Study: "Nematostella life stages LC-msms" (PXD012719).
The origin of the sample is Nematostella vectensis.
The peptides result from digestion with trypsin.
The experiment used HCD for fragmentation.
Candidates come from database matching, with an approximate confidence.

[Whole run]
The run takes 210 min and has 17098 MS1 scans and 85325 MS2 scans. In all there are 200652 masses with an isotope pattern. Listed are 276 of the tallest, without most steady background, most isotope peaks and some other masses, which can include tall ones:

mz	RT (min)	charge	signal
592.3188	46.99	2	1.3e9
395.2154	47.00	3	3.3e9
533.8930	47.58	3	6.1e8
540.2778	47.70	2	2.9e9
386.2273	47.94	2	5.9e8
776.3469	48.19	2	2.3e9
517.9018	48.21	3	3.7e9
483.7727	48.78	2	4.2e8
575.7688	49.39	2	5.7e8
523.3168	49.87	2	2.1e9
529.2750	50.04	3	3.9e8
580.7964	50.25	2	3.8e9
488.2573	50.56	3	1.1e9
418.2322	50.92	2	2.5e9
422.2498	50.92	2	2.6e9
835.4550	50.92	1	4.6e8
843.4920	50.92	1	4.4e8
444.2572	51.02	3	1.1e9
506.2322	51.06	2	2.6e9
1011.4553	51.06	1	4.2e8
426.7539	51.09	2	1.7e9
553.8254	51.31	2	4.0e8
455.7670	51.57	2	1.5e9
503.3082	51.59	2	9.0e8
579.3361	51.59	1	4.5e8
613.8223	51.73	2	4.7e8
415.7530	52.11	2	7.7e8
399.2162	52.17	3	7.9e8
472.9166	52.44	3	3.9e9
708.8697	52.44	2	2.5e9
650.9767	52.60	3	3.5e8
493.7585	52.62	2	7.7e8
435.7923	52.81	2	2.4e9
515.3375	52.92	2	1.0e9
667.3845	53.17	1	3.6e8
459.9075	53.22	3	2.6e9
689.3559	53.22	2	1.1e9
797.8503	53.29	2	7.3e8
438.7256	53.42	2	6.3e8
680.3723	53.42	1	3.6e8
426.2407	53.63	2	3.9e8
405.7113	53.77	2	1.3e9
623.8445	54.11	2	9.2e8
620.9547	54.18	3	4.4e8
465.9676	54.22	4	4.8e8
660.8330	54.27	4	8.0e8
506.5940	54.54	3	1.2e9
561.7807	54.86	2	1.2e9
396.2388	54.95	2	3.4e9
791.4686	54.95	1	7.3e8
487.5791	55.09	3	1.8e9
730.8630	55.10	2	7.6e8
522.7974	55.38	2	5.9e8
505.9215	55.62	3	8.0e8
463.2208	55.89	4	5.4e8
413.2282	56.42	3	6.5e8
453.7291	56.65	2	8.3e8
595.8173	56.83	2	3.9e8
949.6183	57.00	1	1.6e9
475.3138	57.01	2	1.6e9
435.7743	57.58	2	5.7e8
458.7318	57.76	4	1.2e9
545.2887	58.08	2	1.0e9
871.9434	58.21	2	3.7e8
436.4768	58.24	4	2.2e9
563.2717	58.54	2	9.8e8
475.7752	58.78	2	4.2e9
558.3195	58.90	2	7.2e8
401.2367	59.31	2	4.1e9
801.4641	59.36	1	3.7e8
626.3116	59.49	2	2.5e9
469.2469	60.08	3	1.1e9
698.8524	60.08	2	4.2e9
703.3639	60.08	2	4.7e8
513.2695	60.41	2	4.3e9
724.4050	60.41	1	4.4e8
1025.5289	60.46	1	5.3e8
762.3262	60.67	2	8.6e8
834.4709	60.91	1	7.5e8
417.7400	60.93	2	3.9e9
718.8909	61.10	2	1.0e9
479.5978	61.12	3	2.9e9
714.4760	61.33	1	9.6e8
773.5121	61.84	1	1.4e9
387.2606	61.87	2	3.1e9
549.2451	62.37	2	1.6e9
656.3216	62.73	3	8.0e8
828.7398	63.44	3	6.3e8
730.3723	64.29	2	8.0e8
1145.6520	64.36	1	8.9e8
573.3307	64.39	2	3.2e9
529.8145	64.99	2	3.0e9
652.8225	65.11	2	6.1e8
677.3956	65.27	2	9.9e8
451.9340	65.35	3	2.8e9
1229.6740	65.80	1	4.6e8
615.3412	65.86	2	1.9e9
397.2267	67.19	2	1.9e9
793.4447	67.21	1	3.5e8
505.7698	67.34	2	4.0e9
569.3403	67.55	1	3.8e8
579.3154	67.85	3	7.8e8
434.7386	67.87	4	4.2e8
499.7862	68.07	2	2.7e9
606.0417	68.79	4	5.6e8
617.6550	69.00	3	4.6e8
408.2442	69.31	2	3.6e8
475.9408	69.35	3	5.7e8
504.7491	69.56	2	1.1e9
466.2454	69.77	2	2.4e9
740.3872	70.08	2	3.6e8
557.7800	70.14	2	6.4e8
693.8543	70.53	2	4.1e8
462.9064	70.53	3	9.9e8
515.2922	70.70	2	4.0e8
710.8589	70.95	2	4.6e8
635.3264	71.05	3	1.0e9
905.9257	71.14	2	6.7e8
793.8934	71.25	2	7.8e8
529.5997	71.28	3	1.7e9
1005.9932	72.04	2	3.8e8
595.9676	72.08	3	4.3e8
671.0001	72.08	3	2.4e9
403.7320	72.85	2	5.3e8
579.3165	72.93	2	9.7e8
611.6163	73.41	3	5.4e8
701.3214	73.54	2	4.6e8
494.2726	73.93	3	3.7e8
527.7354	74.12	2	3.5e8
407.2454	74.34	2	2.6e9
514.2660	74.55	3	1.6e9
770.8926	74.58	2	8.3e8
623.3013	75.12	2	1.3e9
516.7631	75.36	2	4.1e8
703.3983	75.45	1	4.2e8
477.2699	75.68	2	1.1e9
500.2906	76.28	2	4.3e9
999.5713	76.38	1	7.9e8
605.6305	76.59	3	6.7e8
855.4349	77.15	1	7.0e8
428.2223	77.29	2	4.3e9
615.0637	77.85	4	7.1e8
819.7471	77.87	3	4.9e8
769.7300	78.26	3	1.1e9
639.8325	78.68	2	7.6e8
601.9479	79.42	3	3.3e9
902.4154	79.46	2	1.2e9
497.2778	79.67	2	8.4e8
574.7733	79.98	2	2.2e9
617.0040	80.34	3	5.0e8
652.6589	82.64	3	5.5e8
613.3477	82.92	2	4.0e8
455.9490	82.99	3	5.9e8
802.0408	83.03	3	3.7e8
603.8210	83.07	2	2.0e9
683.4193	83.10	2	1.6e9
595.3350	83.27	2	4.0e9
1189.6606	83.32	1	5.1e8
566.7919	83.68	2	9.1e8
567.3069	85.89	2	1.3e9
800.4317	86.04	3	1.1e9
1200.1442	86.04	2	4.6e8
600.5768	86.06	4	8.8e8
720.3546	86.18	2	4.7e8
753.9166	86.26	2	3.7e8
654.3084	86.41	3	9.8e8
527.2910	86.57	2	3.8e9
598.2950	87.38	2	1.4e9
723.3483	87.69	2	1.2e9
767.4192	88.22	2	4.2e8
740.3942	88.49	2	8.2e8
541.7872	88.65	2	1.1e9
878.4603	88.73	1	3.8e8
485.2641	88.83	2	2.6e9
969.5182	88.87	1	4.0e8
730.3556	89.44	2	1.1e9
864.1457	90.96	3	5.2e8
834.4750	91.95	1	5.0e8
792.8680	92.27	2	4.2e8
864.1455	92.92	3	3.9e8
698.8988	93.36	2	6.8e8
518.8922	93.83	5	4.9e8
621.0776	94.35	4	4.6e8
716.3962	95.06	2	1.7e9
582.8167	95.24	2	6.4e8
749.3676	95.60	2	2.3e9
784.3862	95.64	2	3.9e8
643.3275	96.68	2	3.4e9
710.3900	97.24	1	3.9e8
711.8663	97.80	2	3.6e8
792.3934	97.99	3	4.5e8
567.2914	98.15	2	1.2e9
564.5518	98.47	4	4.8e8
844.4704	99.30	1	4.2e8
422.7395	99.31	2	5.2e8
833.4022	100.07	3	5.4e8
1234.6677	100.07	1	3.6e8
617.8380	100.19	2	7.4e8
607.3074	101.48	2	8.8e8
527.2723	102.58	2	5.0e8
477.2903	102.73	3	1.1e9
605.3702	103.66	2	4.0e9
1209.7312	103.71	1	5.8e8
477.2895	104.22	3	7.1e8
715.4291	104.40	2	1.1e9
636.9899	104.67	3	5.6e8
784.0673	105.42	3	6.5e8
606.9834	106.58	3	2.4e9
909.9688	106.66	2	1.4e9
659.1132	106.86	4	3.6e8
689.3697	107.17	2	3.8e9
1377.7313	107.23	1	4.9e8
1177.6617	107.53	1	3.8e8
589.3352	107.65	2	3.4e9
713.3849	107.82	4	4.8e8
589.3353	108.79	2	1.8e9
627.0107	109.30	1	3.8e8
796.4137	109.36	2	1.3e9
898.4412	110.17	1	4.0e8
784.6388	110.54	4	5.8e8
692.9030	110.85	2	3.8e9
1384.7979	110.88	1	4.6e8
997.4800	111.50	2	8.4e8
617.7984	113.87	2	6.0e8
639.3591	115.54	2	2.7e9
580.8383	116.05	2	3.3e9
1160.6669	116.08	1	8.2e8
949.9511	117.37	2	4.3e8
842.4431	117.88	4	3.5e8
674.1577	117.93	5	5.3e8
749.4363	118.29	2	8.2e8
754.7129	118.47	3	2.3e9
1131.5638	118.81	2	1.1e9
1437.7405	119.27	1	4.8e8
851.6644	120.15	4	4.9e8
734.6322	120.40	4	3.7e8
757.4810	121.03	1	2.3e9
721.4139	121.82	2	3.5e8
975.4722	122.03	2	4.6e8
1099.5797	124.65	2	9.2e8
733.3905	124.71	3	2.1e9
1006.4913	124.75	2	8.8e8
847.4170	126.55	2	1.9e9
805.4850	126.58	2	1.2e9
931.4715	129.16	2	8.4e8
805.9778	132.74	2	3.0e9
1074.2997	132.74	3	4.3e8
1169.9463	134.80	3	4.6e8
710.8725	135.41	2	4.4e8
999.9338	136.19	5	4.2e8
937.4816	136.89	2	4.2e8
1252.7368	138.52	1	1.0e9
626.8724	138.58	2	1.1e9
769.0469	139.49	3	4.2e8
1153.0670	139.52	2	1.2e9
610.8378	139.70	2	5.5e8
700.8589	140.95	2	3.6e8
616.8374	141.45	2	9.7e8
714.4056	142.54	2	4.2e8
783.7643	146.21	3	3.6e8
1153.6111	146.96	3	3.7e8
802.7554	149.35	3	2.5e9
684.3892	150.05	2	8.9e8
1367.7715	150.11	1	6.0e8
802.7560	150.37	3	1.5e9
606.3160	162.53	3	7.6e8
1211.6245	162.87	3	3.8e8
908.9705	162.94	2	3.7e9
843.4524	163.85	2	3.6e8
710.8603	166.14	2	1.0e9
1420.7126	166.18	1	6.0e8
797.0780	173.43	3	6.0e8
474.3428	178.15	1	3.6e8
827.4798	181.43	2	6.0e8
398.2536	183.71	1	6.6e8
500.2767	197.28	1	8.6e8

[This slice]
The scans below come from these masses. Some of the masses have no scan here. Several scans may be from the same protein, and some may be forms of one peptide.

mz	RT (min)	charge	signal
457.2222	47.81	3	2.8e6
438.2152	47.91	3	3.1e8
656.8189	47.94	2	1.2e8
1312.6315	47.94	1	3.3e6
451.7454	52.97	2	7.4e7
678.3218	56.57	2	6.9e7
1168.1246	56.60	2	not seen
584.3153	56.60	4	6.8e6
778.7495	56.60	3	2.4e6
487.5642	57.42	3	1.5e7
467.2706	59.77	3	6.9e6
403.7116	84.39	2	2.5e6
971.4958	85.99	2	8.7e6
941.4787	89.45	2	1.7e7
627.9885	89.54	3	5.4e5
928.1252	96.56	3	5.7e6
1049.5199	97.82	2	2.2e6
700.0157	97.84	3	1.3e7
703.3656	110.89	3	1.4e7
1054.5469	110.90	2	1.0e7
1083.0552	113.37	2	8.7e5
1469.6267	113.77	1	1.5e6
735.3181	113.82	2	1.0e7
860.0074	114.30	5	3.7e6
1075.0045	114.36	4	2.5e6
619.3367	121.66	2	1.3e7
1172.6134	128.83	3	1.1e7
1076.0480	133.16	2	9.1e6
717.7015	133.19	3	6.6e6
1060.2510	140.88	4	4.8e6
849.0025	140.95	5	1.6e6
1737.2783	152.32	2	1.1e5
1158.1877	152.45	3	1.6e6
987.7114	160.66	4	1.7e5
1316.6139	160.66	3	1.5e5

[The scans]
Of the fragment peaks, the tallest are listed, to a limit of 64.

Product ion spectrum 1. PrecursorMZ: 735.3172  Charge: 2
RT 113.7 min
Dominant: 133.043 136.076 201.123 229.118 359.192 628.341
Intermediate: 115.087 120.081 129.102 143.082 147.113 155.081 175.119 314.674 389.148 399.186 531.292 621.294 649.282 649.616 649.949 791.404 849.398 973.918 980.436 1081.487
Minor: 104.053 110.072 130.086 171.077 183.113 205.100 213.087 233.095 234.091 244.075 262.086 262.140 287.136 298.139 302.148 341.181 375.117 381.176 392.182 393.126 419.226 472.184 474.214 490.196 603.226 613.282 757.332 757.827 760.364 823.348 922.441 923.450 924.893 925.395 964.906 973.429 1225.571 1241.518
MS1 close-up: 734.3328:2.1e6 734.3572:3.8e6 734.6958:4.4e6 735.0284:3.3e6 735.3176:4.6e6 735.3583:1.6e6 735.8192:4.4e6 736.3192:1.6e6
Proposed sequence: DLC[Carbamidomethyl]TMIDFDPDK (prob. 99%)
From: Uncharacterized protein (NEMVEDRAFT_v1g60834, A7T892)
Fragment ions: a2 (201.123), y3 (359.192), Imm-C(cam) (133.043), b2 (229.118), y7 (849.398), y9 (1081.487), y8 (980.436), Imm-F (120.081), y5 (621.294), y1-H2O (129.102), y1 (147.113), b3 (389.148), Imm-M (104.053), int. C[Carbamidomethyl]TM (393.126), y10 (1241.518), int. C[Carbamidomethyl]TM-H2O (375.117), b4-H2O (472.184), y2 (262.140), y3-H2O (341.181), y1-NH3 (130.086), b5-H2O (603.226), b4 (490.196)

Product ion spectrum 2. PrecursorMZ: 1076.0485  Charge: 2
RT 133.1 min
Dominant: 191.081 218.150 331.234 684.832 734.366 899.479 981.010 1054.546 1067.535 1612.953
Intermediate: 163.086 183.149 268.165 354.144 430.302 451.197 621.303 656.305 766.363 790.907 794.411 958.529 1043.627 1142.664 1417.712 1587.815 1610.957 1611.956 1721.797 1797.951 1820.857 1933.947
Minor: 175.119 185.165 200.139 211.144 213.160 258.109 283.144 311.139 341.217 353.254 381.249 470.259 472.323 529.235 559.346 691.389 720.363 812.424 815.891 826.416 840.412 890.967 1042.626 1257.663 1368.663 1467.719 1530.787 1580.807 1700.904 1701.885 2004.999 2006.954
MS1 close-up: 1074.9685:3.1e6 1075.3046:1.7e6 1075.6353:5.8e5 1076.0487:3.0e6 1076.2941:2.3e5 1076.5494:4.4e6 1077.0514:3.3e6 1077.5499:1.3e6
Proposed sequence: [Carbamyl]-FYPLGLC[Carbamidomethyl]DAIRNEEVLAK (prob. 90%)
From: Uncharacterized protein (NEMVEDRAFT_v1g60834, A7T892)
Fragment ions: y16++ (899.479), y2 (218.150), precursor-NH3++ (1067.535), y3 (331.234), b1 (191.081), y17++ (981.010), b2 (354.144), y16 (1797.951), a1 (163.086), int. PLG (268.165), y4 (430.302), y14 (1587.815), y12 (1417.712), b3 (451.197), int. PL-CO (183.149), b15 (1820.857), int. PLGLC[Carbamidomethyl]D (656.305), b14 (1721.797), b16 (1933.947), y8 (958.529), b5 (621.303), y14++ (794.411), y16-NH3++ (890.967), y2-H2O (200.139), y5 (559.346), int. PLGL (381.249), int. VL-CO (185.165), y15 (1700.904), b17 (2004.999), int. PL (211.144), y13 (1530.787), int. RNEE (529.235), int. VL (213.160)

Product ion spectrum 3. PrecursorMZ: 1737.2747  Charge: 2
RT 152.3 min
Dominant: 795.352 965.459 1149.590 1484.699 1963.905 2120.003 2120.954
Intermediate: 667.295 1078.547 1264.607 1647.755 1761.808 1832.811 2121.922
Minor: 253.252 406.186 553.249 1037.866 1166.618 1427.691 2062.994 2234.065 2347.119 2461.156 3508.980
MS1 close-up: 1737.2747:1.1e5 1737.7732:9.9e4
Proposed sequence: VSAMC[Carbamidomethyl]GMTSSDLLGVMANYGYDAIGIQNFC[Carbamidomethyl]AR at M+1 (prob. 98%)
From: Uncharacterized protein (NEMVEDRAFT_v1g60834, A7T892)
Fragment ions: y8 (965.459), y17 (1963.905), y10 (1149.590), y6 (795.352), y19 (2120.003), y13 (1484.699), y14 (1647.755), y5 (667.295), y16 (1832.811), y15 (1761.808), y9 (1078.547), y11 (1264.607), y3 (406.186), y12 (1427.691), y22 (2461.156), y4 (553.249)

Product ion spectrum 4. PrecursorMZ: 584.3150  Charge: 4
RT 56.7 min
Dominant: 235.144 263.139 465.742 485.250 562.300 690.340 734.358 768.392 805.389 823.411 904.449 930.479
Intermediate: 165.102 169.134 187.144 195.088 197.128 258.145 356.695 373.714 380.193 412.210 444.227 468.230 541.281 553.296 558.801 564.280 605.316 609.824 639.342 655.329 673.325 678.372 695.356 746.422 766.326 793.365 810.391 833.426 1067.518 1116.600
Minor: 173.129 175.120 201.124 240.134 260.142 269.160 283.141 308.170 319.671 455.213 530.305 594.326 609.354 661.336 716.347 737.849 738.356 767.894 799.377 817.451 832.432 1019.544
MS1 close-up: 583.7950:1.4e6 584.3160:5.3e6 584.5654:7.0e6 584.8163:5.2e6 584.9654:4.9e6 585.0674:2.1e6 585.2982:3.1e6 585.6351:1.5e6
Proposed sequence: HGLKQNPC[Carbamidomethyl]VLAPTTAHVSLYK (prob. 99%)
From: Uncharacterized protein (NEMVEDRAFT_v1g60834, A7T892)
Fragment ions: b17-NH3++ (904.449), y10++ (558.801), b2 (195.088), y10 (1116.600), b8++ (468.230), b11++ (609.824), y6 (746.422), b6 (678.372), y6++ (373.714), b3 (308.170), y7 (817.451), b6-NH3 (661.336), y9 (1019.544), y11++ (594.326), y5 (609.354)

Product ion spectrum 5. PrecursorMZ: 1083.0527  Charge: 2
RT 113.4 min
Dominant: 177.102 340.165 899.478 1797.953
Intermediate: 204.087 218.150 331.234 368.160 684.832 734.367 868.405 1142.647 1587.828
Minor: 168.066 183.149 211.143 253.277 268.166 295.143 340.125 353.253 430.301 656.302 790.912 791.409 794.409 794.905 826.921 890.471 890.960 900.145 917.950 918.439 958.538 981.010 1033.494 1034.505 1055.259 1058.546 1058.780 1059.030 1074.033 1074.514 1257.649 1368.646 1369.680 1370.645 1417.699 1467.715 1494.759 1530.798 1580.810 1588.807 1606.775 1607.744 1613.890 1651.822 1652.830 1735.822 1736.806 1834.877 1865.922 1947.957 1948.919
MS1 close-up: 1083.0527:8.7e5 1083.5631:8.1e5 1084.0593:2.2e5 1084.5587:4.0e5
Compared with scan 2, this peptide measures about 14.01 Da heavier. Recurring here: that scan's y8, y12, y13, y14, y14++, y16, y16++ and y17++. Moved by the same mass: that scan's b2 to 368.160, b14 to 1735.822, b15 to 1834.877, b16 to 1947.957.
Proposed sequence: [Carbamidomethyl]-FYPLGLC[Carbamidomethyl]DAIRNEEVLAK (prob. 85%); or none of these (prob. 15%)
From: Uncharacterized protein (NEMVEDRAFT_v1g60834, A7T892)
Fragment ions: a2 (340.165), y16++ (899.478), a1 (177.102), y16 (1797.953), b2 (368.160), y3 (331.234), y2 (218.150), b14++ (868.405), y14 (1587.828), y10 (1142.647), int. PLGLC[Carbamidomethyl]D (656.302), b15++ (917.950), y17++ (981.010), y4 (430.301), b15 (1834.877), b16 (1947.957), b14 (1735.822), int. PLG (268.166), b13 (1606.775), y16-H2O++ (890.471), y12 (1417.699), int. PL-CO (183.149), y16-NH3++ (890.960), y14++ isotope (794.905), int. PL (211.143), y13 (1530.798), y14++ (794.409), precursor-H2O++ (1074.033), y8 (958.538)

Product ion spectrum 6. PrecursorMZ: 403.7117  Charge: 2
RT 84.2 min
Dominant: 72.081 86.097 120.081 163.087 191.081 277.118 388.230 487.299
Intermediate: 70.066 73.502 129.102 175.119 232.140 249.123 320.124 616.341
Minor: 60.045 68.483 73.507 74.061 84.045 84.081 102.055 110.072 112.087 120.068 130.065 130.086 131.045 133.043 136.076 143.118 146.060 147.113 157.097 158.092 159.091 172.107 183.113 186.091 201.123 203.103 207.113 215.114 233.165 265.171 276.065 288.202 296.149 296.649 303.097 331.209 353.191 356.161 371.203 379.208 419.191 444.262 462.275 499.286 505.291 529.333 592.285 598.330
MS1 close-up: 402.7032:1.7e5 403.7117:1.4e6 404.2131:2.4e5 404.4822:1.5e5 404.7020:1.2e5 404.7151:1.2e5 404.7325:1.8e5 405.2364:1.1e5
Proposed sequence: [Carbamyl]-FEVGVGR (prob. 90%)
From: Uncharacterized protein (NEMVEDRAFT_v1g60834, A7T892)
Fragment ions: Imm-F (120.081), a1 (163.087), y4 (388.230), y5 (487.299), b1 (191.081), Imm-V (72.081), y6 (616.341), b2 (320.124), y1 (175.119), y2 (232.140), int. VG-CO (129.102), Imm-E (102.055), y3 (331.209), y6-H2O (598.330), y2-NH3 (215.114), Imm-E-H2O (84.045), y1-NH3 (158.092), y4-NH3 (371.203), Imm-R-NH3 (112.087), int. VG (157.097), b3 (419.191)

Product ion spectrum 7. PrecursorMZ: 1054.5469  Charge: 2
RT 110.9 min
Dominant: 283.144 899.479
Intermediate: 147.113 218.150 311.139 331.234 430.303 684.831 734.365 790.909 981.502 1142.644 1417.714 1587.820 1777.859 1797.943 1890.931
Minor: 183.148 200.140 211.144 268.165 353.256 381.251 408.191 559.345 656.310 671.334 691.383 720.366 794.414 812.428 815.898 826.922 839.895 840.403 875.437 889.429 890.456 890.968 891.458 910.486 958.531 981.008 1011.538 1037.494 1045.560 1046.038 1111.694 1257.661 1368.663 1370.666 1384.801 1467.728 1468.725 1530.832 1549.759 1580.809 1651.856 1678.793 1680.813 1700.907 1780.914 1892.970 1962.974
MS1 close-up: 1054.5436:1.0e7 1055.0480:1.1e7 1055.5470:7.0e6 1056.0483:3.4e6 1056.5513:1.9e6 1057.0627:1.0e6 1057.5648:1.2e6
Relative to scan 5, this peptide measures about 57.01 Da lighter. Recurring here: scan 5's y8, y10, y12, y14, y14++, y16, y16++ and y17++. Shifted by that mass, divided by the ion's charge: scan 5's b2 to 311.139, b13 to 1549.759, b14 to 1678.793, b14++ to 839.895, b15 to 1777.859.
Proposed sequence: FYPLGLC[Carbamidomethyl]DAIRNEEVLAK (prob. 99%)
From: Uncharacterized protein (NEMVEDRAFT_v1g60834, A7T892)
Fragment ions: y16++ (899.479), a2 (283.144), y2 (218.150), y3 (331.234), b2 (311.139), y14 (1587.820), y1 (147.113), b15 (1777.859), y4 (430.303), y12 (1417.714), y10 (1142.644), y16 (1797.943), b17++ (981.502), b16 (1890.931), b14++ isotope (840.403), b14 (1678.793), int. PL-CO (183.148), y16-NH3++ (890.968), precursor-NH3++ (1046.038), y14++ (794.414), int. PLG (268.165), y17++ (981.008), int. PL (211.144), int. PLGLC[Carbamidomethyl]D (656.310), b14++ (839.895), b3 (408.191), y2-H2O (200.140), y5 (559.345), y8 (958.531), int. PLGL (381.251), b15++ (889.429), b13 (1549.759), y11 (1257.661), b6 (691.383), y16-NH3 (1780.914), y15 (1700.907), b9 (1037.494), precursor-H2O++ (1045.560)

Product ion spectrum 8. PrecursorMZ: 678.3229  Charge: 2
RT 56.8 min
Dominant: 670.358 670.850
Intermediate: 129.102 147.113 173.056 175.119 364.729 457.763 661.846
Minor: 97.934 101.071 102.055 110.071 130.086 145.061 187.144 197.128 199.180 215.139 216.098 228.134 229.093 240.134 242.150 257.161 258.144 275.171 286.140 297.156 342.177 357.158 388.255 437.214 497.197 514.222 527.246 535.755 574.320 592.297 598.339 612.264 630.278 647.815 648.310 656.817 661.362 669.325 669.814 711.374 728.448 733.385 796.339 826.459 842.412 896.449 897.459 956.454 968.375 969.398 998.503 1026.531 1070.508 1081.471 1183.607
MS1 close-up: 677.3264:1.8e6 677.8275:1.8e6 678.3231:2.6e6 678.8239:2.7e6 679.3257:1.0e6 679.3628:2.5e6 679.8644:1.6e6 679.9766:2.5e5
Proposed sequence: [Carbamyl]-EINNMHGELQK (prob. 90%)
From: Uncharacterized protein (NEMVEDRAFT_v1g60834, A7T892)
Fragment ions: b1 (173.056), y1 (147.113), y1-H2O (129.102), y6 (711.374), y10++ (592.297), y5 (574.320), a1 (145.061), Imm-E (102.055), y1-NH3 (130.086), y9 (1070.508), a2 (258.144), y9++ (535.755), precursor-NH3++ (669.814), y7 (842.412), b2 (286.140), b4 (514.222), y8 (956.454), y2-H2O (257.161), y2 (275.171), Imm-H (110.071), int. INN (342.177), y3 (388.255), Imm-Q (101.071), b9 (1081.471), precursor-H2O++ (669.325), b4-NH3 (497.197), int. HGEL (437.214), y9-NH3++ (527.246)

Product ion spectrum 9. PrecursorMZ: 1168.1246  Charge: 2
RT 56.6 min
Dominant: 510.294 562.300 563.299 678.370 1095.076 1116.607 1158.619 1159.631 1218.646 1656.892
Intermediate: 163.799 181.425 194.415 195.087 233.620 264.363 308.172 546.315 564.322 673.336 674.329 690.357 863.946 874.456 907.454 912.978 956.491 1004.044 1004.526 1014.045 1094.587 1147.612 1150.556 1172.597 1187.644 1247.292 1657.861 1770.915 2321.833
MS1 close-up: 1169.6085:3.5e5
Proposed sequence: HGLKQNPC[Carbamidomethyl]VLAPTTAHVSLYK at M+1 (prob. 90%)
From: Uncharacterized protein (NEMVEDRAFT_v1g60834, A7T892)
Fragment ions: b6 (678.370), y10 (1116.607), b11 (1218.646), y4 (510.294), y15 (1656.892), precursor-H2O++ (1158.619), y11 (1187.644), b19-NH3++ (1004.526), b10 (1147.612), y16 (1770.915), b3 (308.172), y18++ (1014.045), b2 (195.087), b18++ (956.491), b19-H2O++ (1004.044), b20++ (1094.587), b17++ (912.978), b5 (564.322), b5-H2O (546.315)

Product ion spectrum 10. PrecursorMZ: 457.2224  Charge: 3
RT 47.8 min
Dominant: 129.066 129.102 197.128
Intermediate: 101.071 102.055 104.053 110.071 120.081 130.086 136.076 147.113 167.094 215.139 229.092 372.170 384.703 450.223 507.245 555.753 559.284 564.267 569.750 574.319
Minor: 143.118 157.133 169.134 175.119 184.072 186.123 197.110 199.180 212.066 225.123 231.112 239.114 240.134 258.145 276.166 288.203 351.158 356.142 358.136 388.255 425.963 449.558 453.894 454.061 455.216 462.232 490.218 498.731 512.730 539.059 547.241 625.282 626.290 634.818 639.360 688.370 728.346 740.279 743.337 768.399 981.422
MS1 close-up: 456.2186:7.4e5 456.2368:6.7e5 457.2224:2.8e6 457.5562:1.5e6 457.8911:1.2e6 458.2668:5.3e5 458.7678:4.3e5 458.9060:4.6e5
Relative to scan 8, this peptide measures about 14.01 Da heavier. Shared peaks include that scan's y1, y3 and y5.
Proposed sequence: EINNMH[Carbamidomethyl]GELQK (prob. 75%); or none of these (prob. 25%)
From: Uncharacterized protein (NEMVEDRAFT_v1g60834, A7T892), if the peptide is right
Fragment ions: y1-H2O (129.102), y9++ (564.267), y9-NH3++ (555.753), a2 (215.139), y1 (147.113), y7++ (450.223), y8++ (507.245), y1-NH3 (130.086), Imm-H (110.071), y5 (574.319), y6++ (384.703), Imm-M (104.053), a1 (102.055), Imm-Q (101.071), y6 (768.399), b2-H2O (225.123), y2-NH3 (258.145), y3 (388.255), y8-NH3++ (498.731)

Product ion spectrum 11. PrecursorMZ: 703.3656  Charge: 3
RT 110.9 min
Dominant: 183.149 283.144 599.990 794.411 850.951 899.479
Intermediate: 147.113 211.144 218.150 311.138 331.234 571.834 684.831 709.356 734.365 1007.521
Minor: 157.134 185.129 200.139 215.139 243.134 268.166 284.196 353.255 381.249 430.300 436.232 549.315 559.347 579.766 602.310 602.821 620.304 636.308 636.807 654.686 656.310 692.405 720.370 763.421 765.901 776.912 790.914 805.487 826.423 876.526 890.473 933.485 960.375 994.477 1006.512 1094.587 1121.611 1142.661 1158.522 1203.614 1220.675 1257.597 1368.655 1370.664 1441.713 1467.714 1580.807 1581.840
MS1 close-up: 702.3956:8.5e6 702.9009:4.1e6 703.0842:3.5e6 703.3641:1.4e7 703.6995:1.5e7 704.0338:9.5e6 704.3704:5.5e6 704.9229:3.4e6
Same neutral mass as scan 7, at another charge and at about the same time. The peaks in common include scan 7's y1, y2, y3, y4, y5, y10, y14++ and y16++.
Proposed sequence: FYPLGLC[Carbamidomethyl]DAIRNEEVLAK (prob. 99%)
From: Uncharacterized protein (NEMVEDRAFT_v1g60834, A7T892)
Fragment ions: y14++ (794.411), y16++ (899.479), a2 (283.144), int. PL-CO (183.149), y16+++ (599.990), y15++ (850.951), y2 (218.150), int. PL (211.144), b2 (311.138), y3 (331.234), y1 (147.113), y12++ (709.356), y10++ (571.834), int. PLG (268.166), int. AI (185.129), y13++ (765.901), y4 (430.300), y2-H2O (200.139), int. AI-CO (157.134), int. LGL (284.196), int. PLGL (381.249), int. PLGLC[Carbamidomethyl]D (656.310), y5 (559.347), y16-H2O++ (890.473), y10 (1142.661)

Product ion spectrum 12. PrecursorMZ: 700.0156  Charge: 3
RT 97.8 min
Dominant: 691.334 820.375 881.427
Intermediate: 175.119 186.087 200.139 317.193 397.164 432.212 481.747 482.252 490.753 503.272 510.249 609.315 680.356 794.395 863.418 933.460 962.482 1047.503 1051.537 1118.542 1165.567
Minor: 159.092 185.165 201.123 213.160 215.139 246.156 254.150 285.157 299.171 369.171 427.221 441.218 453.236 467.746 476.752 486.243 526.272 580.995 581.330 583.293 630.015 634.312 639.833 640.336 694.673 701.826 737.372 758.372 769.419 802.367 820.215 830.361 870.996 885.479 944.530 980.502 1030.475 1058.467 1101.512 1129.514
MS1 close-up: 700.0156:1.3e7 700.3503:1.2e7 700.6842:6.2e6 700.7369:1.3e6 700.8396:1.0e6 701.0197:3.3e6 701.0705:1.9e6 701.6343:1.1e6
Proposed sequence: AMGHIVAGGSVANIEGMWAAR (prob. 99%)
From: Uncharacterized protein (NEMVEDRAFT_v1g60834, A7T892)
Fragment ions: y7 (820.375), y6 (691.334), b10 (881.427), b10-H2O (863.418), y9 (1047.503), y8 (933.460), y4 (503.272), b6 (609.315), y10 (1118.542), b10-H2O++ (432.212), y1 (175.119), b5 (510.249), a5 (482.252), b11-H2O++ (481.747), b13 (1165.567), b7 (680.356), int. AN (186.087), b11++ (490.753), b4 (397.164), y3 (317.193), b12 (1051.537), b9 (794.395), y5 (634.312), b11 (980.502), b10++ (441.218), y10-NH3 (1101.512), y9-NH3 (1030.475), b13++ (583.293), int. IV (213.160), y7-H2O (802.367), int. IV-CO (185.165), b12++ (526.272), b8 (737.372), y2 (246.156), b14++ isotope (640.336), b14++ (639.833), int. ANI (299.171), Imm-W (159.092), y4-NH3 (486.243), a4 (369.171), int. VAN (285.157)

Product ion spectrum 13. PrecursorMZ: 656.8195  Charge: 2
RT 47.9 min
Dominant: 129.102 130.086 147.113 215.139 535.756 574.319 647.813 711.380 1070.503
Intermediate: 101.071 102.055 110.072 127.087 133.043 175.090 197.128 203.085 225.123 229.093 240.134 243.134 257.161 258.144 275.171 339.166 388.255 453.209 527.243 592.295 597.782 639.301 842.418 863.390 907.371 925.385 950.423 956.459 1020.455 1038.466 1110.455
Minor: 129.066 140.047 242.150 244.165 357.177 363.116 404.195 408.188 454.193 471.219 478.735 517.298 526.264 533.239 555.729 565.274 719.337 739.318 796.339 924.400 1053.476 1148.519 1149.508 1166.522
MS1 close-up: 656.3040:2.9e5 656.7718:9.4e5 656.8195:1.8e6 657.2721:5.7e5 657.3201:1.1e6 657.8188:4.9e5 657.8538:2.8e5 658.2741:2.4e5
Against scan 8, this peptide measures about 43.01 Da lighter. Shared peaks include scan 8's y3, y5, y6, y7, y8, y9, y9++ and y10++. Shifted by that mass: that scan's b2 to 243.134, b4 to 471.219, b9 to 1038.466.
Proposed sequence: EINNMHGELQK (prob. 99%)
From: Uncharacterized protein (NEMVEDRAFT_v1g60834, A7T892)
Fragment ions: a2 (215.139), precursor-H2O++ (647.813), y1-H2O (129.102), y1 (147.113), y6 (711.380), y5 (574.319), y9++ (535.756), y1-NH3 (130.086), y9 (1070.503), y2-NH3 (258.144), y3 (388.255), b2 (243.134), y7 (842.418), b8 (925.385), y2 (275.171), b2-H2O (225.123), b8-H2O (907.371), y8 (956.459), Imm-Q (101.071), int. NN (229.093), b4-H2O (453.209), y2-H2O (257.161), y9-NH3++ (527.243), b9 (1038.466), Imm-H (110.072), y10++ (592.295), b3-H2O (339.166), a1 (102.055), b9-H2O (1020.455), b10 (1166.522), b4 (471.219), b10-NH3 (1149.508), int. LQ (242.150), b7 (796.339), y9-NH3 (1053.476), b6 (739.318), b10-H2O (1148.519), b3 (357.177), y8++ (478.735), y4 (517.298), b4-NH3 (454.193)

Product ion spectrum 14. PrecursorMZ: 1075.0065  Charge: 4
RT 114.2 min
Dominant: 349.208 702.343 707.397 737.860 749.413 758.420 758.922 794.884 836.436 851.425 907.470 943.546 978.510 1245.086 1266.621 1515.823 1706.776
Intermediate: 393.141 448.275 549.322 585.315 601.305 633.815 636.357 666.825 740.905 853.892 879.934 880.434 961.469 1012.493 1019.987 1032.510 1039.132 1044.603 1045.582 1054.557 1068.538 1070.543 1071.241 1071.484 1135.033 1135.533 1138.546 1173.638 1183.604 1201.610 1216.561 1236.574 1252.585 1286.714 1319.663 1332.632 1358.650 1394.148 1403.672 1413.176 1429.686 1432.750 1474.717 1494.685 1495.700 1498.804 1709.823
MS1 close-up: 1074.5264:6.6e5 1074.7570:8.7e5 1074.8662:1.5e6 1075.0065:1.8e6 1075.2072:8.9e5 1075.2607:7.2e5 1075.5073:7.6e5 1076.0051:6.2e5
Proposed sequence: unknown

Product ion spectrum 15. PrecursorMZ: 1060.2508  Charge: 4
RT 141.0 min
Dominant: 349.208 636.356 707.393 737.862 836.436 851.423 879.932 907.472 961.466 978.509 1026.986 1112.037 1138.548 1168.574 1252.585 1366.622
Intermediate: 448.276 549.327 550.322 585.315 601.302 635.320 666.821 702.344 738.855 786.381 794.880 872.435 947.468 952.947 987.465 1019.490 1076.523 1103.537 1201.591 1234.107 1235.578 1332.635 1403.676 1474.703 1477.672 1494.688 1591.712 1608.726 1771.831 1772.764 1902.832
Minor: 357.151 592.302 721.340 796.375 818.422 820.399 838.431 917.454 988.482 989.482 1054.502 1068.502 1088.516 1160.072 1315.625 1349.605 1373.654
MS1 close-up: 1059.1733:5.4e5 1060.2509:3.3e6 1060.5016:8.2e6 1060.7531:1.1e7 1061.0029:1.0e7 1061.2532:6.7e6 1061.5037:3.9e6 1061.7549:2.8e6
Proposed sequence: YKGHVTWDTLMAANLGYMVALMYNQNNC[Carbamidomethyl]AAEASTVTTK (prob. 99%)
From: Uncharacterized protein (NEMVEDRAFT_v1g60834, A7T892)
Fragment ions: y3 (349.208), y9 (907.472), y10 (978.509), y7 (707.393), y8 (836.436), y6 (636.356), b17++ (961.466), y11 (1138.548), b20++ (1112.037), y12 (1252.585), b15++ (851.423), y13 (1366.622), b16++ (879.932), b13++ (737.862), b21++ (1168.574), b18++ (1026.986), b19++ (1076.523), y5 (549.327), b12++ (702.344), b14++ (794.880), y4 (448.276), b10 (1201.591), b11 (1332.635), b11++ (666.821), y15 (1608.726), b10++ (601.302), b22++ (1234.107), b5 (585.315), b20-NH3++ (1103.537), b13 (1474.703), y14 (1494.688), y17 (1902.832), b8 (987.465), b12 (1403.676), y14-NH3 (1477.672), y15-NH3 (1591.712), b17-NH3++ (952.947), b7 (872.435), y37++++ (1019.490), b9 (1088.516), y8-H2O (818.422), b21-NH3++ (1160.072), b10-H2O++ (592.302), y13-NH3 (1349.605), b23++ (1315.625), int. NQN (357.151)

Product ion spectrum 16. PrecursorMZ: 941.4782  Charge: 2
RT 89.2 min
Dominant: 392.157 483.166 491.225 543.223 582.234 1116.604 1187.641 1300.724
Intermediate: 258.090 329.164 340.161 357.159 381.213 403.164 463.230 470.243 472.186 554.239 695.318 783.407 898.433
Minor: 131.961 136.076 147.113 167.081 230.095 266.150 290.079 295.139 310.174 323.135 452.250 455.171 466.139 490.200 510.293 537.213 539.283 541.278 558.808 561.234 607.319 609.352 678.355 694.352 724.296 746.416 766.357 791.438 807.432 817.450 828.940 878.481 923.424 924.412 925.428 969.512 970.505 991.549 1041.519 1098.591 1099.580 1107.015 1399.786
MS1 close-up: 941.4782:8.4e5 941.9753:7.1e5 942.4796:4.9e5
Against scan 4, the neutral mass is about 452.29 Da lighter. The peaks in common include that scan's y5, y6, y7, y10 and y10++.
Proposed sequence: [Gln->pyro-Glu]-QNPC[Carbamidomethyl]VLAPTTAHVSLYK (prob. 99%)
From: Uncharacterized protein (NEMVEDRAFT_v1g60834, A7T892)
Fragment ions: y10 (1116.604), b5 (582.234), y11 (1187.641), b4 (483.166), y12 (1300.724), b6 (695.318), int. PC[Carbamidomethyl] (258.090), a5 (554.239), int. PC[Carbamidomethyl]V (357.159), int. PC[Carbamidomethyl]VL (470.243), int. PTTAHV (607.319), y4 (510.293), a4 (455.171), b3 (323.135), Imm-Y (136.076), y1 (147.113), y10++ (558.808), int. PC[Carbamidomethyl]-CO (230.095), int. PC[Carbamidomethyl]VLA (541.278), y15++ (828.940), y6 (746.416), b7 (766.357), y10-H2O (1098.591), y2 (310.174), y13 (1399.786), y5 (609.352), y7 (817.450), a3 (295.139), y10-NH3 (1099.580), b4-NH3 (466.139)

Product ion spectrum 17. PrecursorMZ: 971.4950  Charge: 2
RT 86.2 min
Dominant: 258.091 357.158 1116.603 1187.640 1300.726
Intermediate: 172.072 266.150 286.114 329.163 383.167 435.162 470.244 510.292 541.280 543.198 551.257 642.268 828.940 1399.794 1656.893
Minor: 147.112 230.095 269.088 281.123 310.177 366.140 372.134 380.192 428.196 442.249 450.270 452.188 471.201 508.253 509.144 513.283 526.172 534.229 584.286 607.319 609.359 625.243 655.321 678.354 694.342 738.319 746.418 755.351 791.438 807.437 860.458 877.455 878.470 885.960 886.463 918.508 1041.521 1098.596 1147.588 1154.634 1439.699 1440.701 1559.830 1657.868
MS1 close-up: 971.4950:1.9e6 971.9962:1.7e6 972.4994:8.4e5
Relative to scan 16, this peptide measures about 60.03 Da heavier. Shared peaks include scan 16's y4, y5, y6, y10, y11, y12, y13 and y15++. Moved by the same mass: scan 16's b3 to 383.167, b4 to 543.198, b5 to 642.268, b6 to 755.351.
Proposed sequence: [Carbamyl]-QNPC[Carbamidomethyl]VLAPTTAHVSLYK (prob. 85%); or none of these (prob. 15%)
From: Uncharacterized protein (NEMVEDRAFT_v1g60834, A7T892)
Fragment ions: y10 (1116.603), y11 (1187.640), y12 (1300.726), int. PC[Carbamidomethyl]V (357.158), int. PC[Carbamidomethyl] (258.091), y15++ (828.940), int. PC[Carbamidomethyl]VL (470.244), b2 (286.114), int. PC[Carbamidomethyl]VLA (541.280), y13 (1399.794), b1 (172.072), b5 (642.268), b4 (543.198), b3 (383.167), y4 (510.292), y15 (1656.893), b2-NH3 (269.088), b4-NH3 (526.172), y6 (746.418), b5-NH3 (625.243), int. PTTAHV (607.319), y2 (310.177), int. PC[Carbamidomethyl]-CO (230.095), b6 (755.351), y5 (609.359), int. NPC[Carbamidomethyl] (372.134), b6-NH3 (738.319), int. NPC[Carbamidomethyl]V (471.201), y10-H2O (1098.596), int. PTTAH (508.253), y16++ isotope (886.463), y1 (147.112), b3-NH3 (366.140), y14 (1559.830), y16-NH3++ (877.455), y8 (918.508), y16++ (885.960)

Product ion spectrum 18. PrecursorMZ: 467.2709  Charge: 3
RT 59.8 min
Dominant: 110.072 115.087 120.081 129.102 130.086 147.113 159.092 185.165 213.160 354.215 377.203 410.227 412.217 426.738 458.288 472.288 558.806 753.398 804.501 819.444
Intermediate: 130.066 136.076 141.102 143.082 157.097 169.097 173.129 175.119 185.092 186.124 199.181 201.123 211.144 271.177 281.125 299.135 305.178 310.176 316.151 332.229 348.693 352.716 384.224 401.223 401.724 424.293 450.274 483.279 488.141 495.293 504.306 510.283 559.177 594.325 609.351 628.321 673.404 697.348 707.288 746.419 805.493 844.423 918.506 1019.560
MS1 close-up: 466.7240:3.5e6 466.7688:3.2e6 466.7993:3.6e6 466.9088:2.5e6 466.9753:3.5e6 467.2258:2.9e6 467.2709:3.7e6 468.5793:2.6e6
Compared with scan 4, this peptide measures about 934.44 Da lighter. Shared peaks include scan 4's y6, y9, y10++ and y11++.
Proposed sequence: VLAPTTAHVSLYK (prob. 99%)
From: Uncharacterized protein (NEMVEDRAFT_v1g60834, A7T892)
Fragment ions: y1-H2O (129.102), a2 (185.165), Imm-H (110.072), y1 (147.113), b2 (213.160), y10++ (558.806), y1-NH3 (130.086), Imm-Y (136.076), y8 (918.506), y11++ (594.325), y9 (1019.560), y2 (310.176), y6 (746.419)

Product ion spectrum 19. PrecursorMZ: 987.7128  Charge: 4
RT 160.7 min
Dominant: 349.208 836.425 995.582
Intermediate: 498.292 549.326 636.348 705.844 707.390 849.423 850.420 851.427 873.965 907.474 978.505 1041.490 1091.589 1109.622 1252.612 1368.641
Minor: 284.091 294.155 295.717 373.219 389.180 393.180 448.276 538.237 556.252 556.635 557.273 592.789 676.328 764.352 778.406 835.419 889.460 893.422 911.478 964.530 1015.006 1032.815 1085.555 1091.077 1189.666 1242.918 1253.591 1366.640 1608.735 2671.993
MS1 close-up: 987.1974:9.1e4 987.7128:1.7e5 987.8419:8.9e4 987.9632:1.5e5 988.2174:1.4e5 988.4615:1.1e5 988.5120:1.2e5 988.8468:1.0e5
Proposed sequence: GHVTWDTLMAANLGYMVALMYNQNNC[Carbamidomethyl]AAEASTVTTK at M+1 (prob. 90%)
From: Uncharacterized protein (NEMVEDRAFT_v1g60834, A7T892)
Fragment ions: y8 (836.425), y3 (349.208), y10 (978.505), y7 (707.390), y9 (907.474), b13++ (705.844), y6 (636.348), y5 (549.326), b9 (1041.490), y13 (1366.640), y15 (1608.735), y4 (448.276), b3 (294.155), y9-H2O (889.460)

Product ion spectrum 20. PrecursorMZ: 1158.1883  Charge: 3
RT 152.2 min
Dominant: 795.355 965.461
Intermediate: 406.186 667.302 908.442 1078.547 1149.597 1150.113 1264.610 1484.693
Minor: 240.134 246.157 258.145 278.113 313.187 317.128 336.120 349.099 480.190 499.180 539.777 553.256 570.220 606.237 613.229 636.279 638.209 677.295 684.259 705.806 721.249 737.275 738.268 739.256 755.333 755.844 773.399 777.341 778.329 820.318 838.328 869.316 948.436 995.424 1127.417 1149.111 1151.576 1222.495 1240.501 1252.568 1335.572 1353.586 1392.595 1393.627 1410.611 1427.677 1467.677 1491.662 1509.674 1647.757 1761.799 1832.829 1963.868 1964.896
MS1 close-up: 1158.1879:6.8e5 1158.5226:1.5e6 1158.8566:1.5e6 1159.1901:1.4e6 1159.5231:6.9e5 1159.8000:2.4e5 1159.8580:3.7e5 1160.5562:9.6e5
Proposed sequence: VSAMC[Carbamidomethyl]GMTSSDLLGVMANYGYDAIGIQNFC[Carbamidomethyl]AR (prob. 99%)
From: Uncharacterized protein (NEMVEDRAFT_v1g60834, A7T892)
Fragment ions: y8 (965.461), y6 (795.355), y13 (1484.693), y10 (1149.597), y9 (1078.547), y5 (667.302), y11 (1264.610), y3 (406.186), y7 (908.442), y14 (1647.757), b14 (1410.611), y4 (553.256), y12 (1427.677), b12 (1240.501), b11 (1127.417), y15 (1761.799), b3-H2O (240.134), b13 (1353.586), b15 (1509.674), int. MAN (317.128), b7 (737.275), y16 (1832.829), b3 (258.145), y17 (1963.868), y8-NH3 (948.436), b12-H2O (1222.495), y2 (246.157), int. YGYD (499.180), b14-H2O (1392.595), y6-NH3 (778.329), b13-H2O (1335.572), int. NY (278.113), b8-H2O (820.318), b8 (838.328), b15-H2O (1491.662), int. MC[Carbamidomethyl]G (349.099), y9++ (539.777), int. GYD (336.120), int. MANY (480.190), b6 (606.237), y13-NH3 (1467.677)

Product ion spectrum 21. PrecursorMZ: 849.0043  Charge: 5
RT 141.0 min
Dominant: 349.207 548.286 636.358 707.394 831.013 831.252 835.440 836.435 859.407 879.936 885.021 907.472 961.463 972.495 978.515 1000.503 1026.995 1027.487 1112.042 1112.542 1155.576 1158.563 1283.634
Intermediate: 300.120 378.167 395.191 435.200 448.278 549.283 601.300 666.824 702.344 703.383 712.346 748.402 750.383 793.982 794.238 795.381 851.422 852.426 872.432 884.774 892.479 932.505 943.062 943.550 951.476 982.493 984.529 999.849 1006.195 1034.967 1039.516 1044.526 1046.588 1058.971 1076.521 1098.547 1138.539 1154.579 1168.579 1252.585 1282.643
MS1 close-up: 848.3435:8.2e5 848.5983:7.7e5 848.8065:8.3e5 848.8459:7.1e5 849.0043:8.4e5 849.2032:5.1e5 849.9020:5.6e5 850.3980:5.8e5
Proposed sequence: YKGHVTWDTLMAANLGYMVALMYNQNNC[Carbamidomethyl]AAEASTVTTK at M+3 (prob. 85%); or YKGHVTWDTLMAANLGYMVALMYN[Deamidated]QNNC[Carbamidomethyl]AAEASTVTTK at M+2 (prob. 5%)
From: Uncharacterized protein (NEMVEDRAFT_v1g60834, A7T892)
Fragment ions under the best match: y9 (907.472), y8 (836.435), y7 (707.394), b18++ isotope (1027.487), b17++ (961.463), b20++ isotope (1112.542), y10 (978.515), b16++ (879.936), y6 (636.358), b18++ (1026.995), y3 (349.207), b20++ (1112.042), b19++ (1076.521), b10++ (601.300), b12++ (702.344), y11 (1138.539), y4 (448.278), b11++ (666.824), b15++ (851.422), y12 (1252.585), b21++ (1168.579), b7 (872.432), y19-H2O++ (1034.967)

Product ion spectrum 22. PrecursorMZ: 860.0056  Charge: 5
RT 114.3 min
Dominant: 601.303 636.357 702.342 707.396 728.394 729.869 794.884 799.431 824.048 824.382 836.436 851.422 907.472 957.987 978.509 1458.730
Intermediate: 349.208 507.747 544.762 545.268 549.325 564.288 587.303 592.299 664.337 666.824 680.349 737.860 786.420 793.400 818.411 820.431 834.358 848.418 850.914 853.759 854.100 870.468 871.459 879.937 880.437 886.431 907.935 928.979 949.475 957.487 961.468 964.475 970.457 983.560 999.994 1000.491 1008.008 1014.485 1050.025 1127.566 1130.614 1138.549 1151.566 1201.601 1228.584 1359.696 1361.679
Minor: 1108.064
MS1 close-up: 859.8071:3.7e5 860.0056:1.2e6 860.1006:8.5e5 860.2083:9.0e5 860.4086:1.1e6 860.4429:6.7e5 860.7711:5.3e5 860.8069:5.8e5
Proposed sequence: unknown

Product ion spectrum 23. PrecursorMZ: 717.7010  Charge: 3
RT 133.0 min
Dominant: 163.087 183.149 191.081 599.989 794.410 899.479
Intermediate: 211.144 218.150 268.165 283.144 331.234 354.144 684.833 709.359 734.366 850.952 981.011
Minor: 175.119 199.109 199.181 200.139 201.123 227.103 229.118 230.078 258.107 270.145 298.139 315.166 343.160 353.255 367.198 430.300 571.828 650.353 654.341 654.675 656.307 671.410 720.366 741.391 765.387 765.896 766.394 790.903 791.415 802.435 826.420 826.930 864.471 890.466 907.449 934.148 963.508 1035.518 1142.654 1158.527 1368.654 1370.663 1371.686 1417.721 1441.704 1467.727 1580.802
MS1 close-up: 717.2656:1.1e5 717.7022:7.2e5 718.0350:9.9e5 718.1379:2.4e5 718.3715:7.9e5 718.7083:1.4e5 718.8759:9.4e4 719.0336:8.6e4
Same neutral mass as scan 2, in a different charge state and at about the same time. Shared peaks include that scan's b2, y2, y3, y4, y12, y14++, y16++ and y17++.
Proposed sequence: [Carbamyl]-FYPLGLC[Carbamidomethyl]DAIRNEEVLAK (prob. 90%)
From: Uncharacterized protein (NEMVEDRAFT_v1g60834, A7T892)
Fragment ions: y16++ (899.479), y14++ (794.410), a1 (163.087), y16+++ (599.989), b1 (191.081), int. PL-CO (183.149), y15++ (850.952), y2 (218.150), int. PL (211.144), y3 (331.234), y17++ (981.011), y12++ (709.359), b2 (354.144), int. PLG (268.165), y10++ (571.828), y17+++ isotope (654.675), y13++ isotope (766.394), y4 (430.300), y13++ (765.896), int. PLGLC[Carbamidomethyl]D (656.307), y2-H2O (200.139), y2-NH3 (201.123), y16-H2O++ (890.466), y17+++ (654.341), y12 (1417.721), y10 (1142.654), y7 (802.435), int. EV (229.118)

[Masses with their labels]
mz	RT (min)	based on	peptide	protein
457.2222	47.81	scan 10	EINNMH[Carbamidomethyl]GELQK (uncertain)	Uncharacterized protein (A7T892), if the peptide is right
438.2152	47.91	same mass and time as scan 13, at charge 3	EINNMHGELQK	Uncharacterized protein (A7T892)
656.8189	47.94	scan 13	EINNMHGELQK	Uncharacterized protein (A7T892)
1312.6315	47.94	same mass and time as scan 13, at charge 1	EINNMHGELQK	Uncharacterized protein (A7T892)
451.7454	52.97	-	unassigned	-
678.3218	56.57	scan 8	[Carbamyl]-EINNMHGELQK	Uncharacterized protein (A7T892)
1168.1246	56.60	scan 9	HGLKQNPC[Carbamidomethyl]VLAPTTAHVSLYK at M+1	Uncharacterized protein (A7T892)
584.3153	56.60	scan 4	HGLKQNPC[Carbamidomethyl]VLAPTTAHVSLYK	Uncharacterized protein (A7T892)
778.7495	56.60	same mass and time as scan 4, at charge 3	HGLKQNPC[Carbamidomethyl]VLAPTTAHVSLYK	Uncharacterized protein (A7T892)
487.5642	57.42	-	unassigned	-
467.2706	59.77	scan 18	VLAPTTAHVSLYK	Uncharacterized protein (A7T892)
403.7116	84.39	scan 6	[Carbamyl]-FEVGVGR	Uncharacterized protein (A7T892)
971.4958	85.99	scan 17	[Carbamyl]-QNPC[Carbamidomethyl]VLAPTTAHVSLYK	Uncharacterized protein (A7T892)
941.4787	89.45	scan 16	[Gln->pyro-Glu]-QNPC[Carbamidomethyl]VLAPTTAHVSLYK	Uncharacterized protein (A7T892)
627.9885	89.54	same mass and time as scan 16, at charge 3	[Gln->pyro-Glu]-QNPC[Carbamidomethyl]VLAPTTAHVSLYK	Uncharacterized protein (A7T892)
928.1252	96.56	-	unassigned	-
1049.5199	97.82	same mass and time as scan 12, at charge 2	AMGHIVAGGSVANIEGMWAAR	Uncharacterized protein (A7T892)
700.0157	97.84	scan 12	AMGHIVAGGSVANIEGMWAAR	Uncharacterized protein (A7T892)
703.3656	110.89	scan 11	FYPLGLC[Carbamidomethyl]DAIRNEEVLAK	Uncharacterized protein (A7T892)
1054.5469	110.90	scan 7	FYPLGLC[Carbamidomethyl]DAIRNEEVLAK	Uncharacterized protein (A7T892)
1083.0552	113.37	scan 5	[Carbamidomethyl]-FYPLGLC[Carbamidomethyl]DAIRNEEVLAK	Uncharacterized protein (A7T892)
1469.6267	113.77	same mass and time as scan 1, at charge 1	DLC[Carbamidomethyl]TMIDFDPDK	Uncharacterized protein (A7T892)
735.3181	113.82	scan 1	DLC[Carbamidomethyl]TMIDFDPDK	Uncharacterized protein (A7T892)
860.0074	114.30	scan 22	unassigned	-
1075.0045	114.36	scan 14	unassigned	-
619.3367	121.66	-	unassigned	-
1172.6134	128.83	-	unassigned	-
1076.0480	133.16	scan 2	[Carbamyl]-FYPLGLC[Carbamidomethyl]DAIRNEEVLAK	Uncharacterized protein (A7T892)
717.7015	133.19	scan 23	[Carbamyl]-FYPLGLC[Carbamidomethyl]DAIRNEEVLAK	Uncharacterized protein (A7T892)
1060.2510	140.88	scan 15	YKGHVTWDTLMAANLGYMVALMYNQNNC[Carbamidomethyl]AAEASTVTTK	Uncharacterized protein (A7T892)
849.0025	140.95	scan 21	YKGHVTWDTLMAANLGYMVALMYNQNNC[Carbamidomethyl]AAEASTVTTK at M+3	Uncharacterized protein (A7T892)
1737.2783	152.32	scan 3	VSAMC[Carbamidomethyl]GMTSSDLLGVMANYGYDAIGIQNFC[Carbamidomethyl]AR at M+1	Uncharacterized protein (A7T892)
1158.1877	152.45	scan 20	VSAMC[Carbamidomethyl]GMTSSDLLGVMANYGYDAIGIQNFC[Carbamidomethyl]AR	Uncharacterized protein (A7T892)
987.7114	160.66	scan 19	GHVTWDTLMAANLGYMVALMYNQNNC[Carbamidomethyl]AAEASTVTTK at M+1	Uncharacterized protein (A7T892)
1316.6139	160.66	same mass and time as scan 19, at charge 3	GHVTWDTLMAANLGYMVALMYNQNNC[Carbamidomethyl]AAEASTVTTK at M+1	Uncharacterized protein (A7T892)

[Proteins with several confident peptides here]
- Scans 1, 2, 3, 4, 5, 6, 7, 8, 9, 11, 12, 13, 15, 16, 17, 18, 19, 20, 21 and 23: 11 peptides of Uncharacterized protein (NEMVEDRAFT_v1g60834, A7T892). These scans cover residues 60-70, 79-135, 150-170, 174-191 and 231-283 of its 585 residues. Scan 10 may belong here too.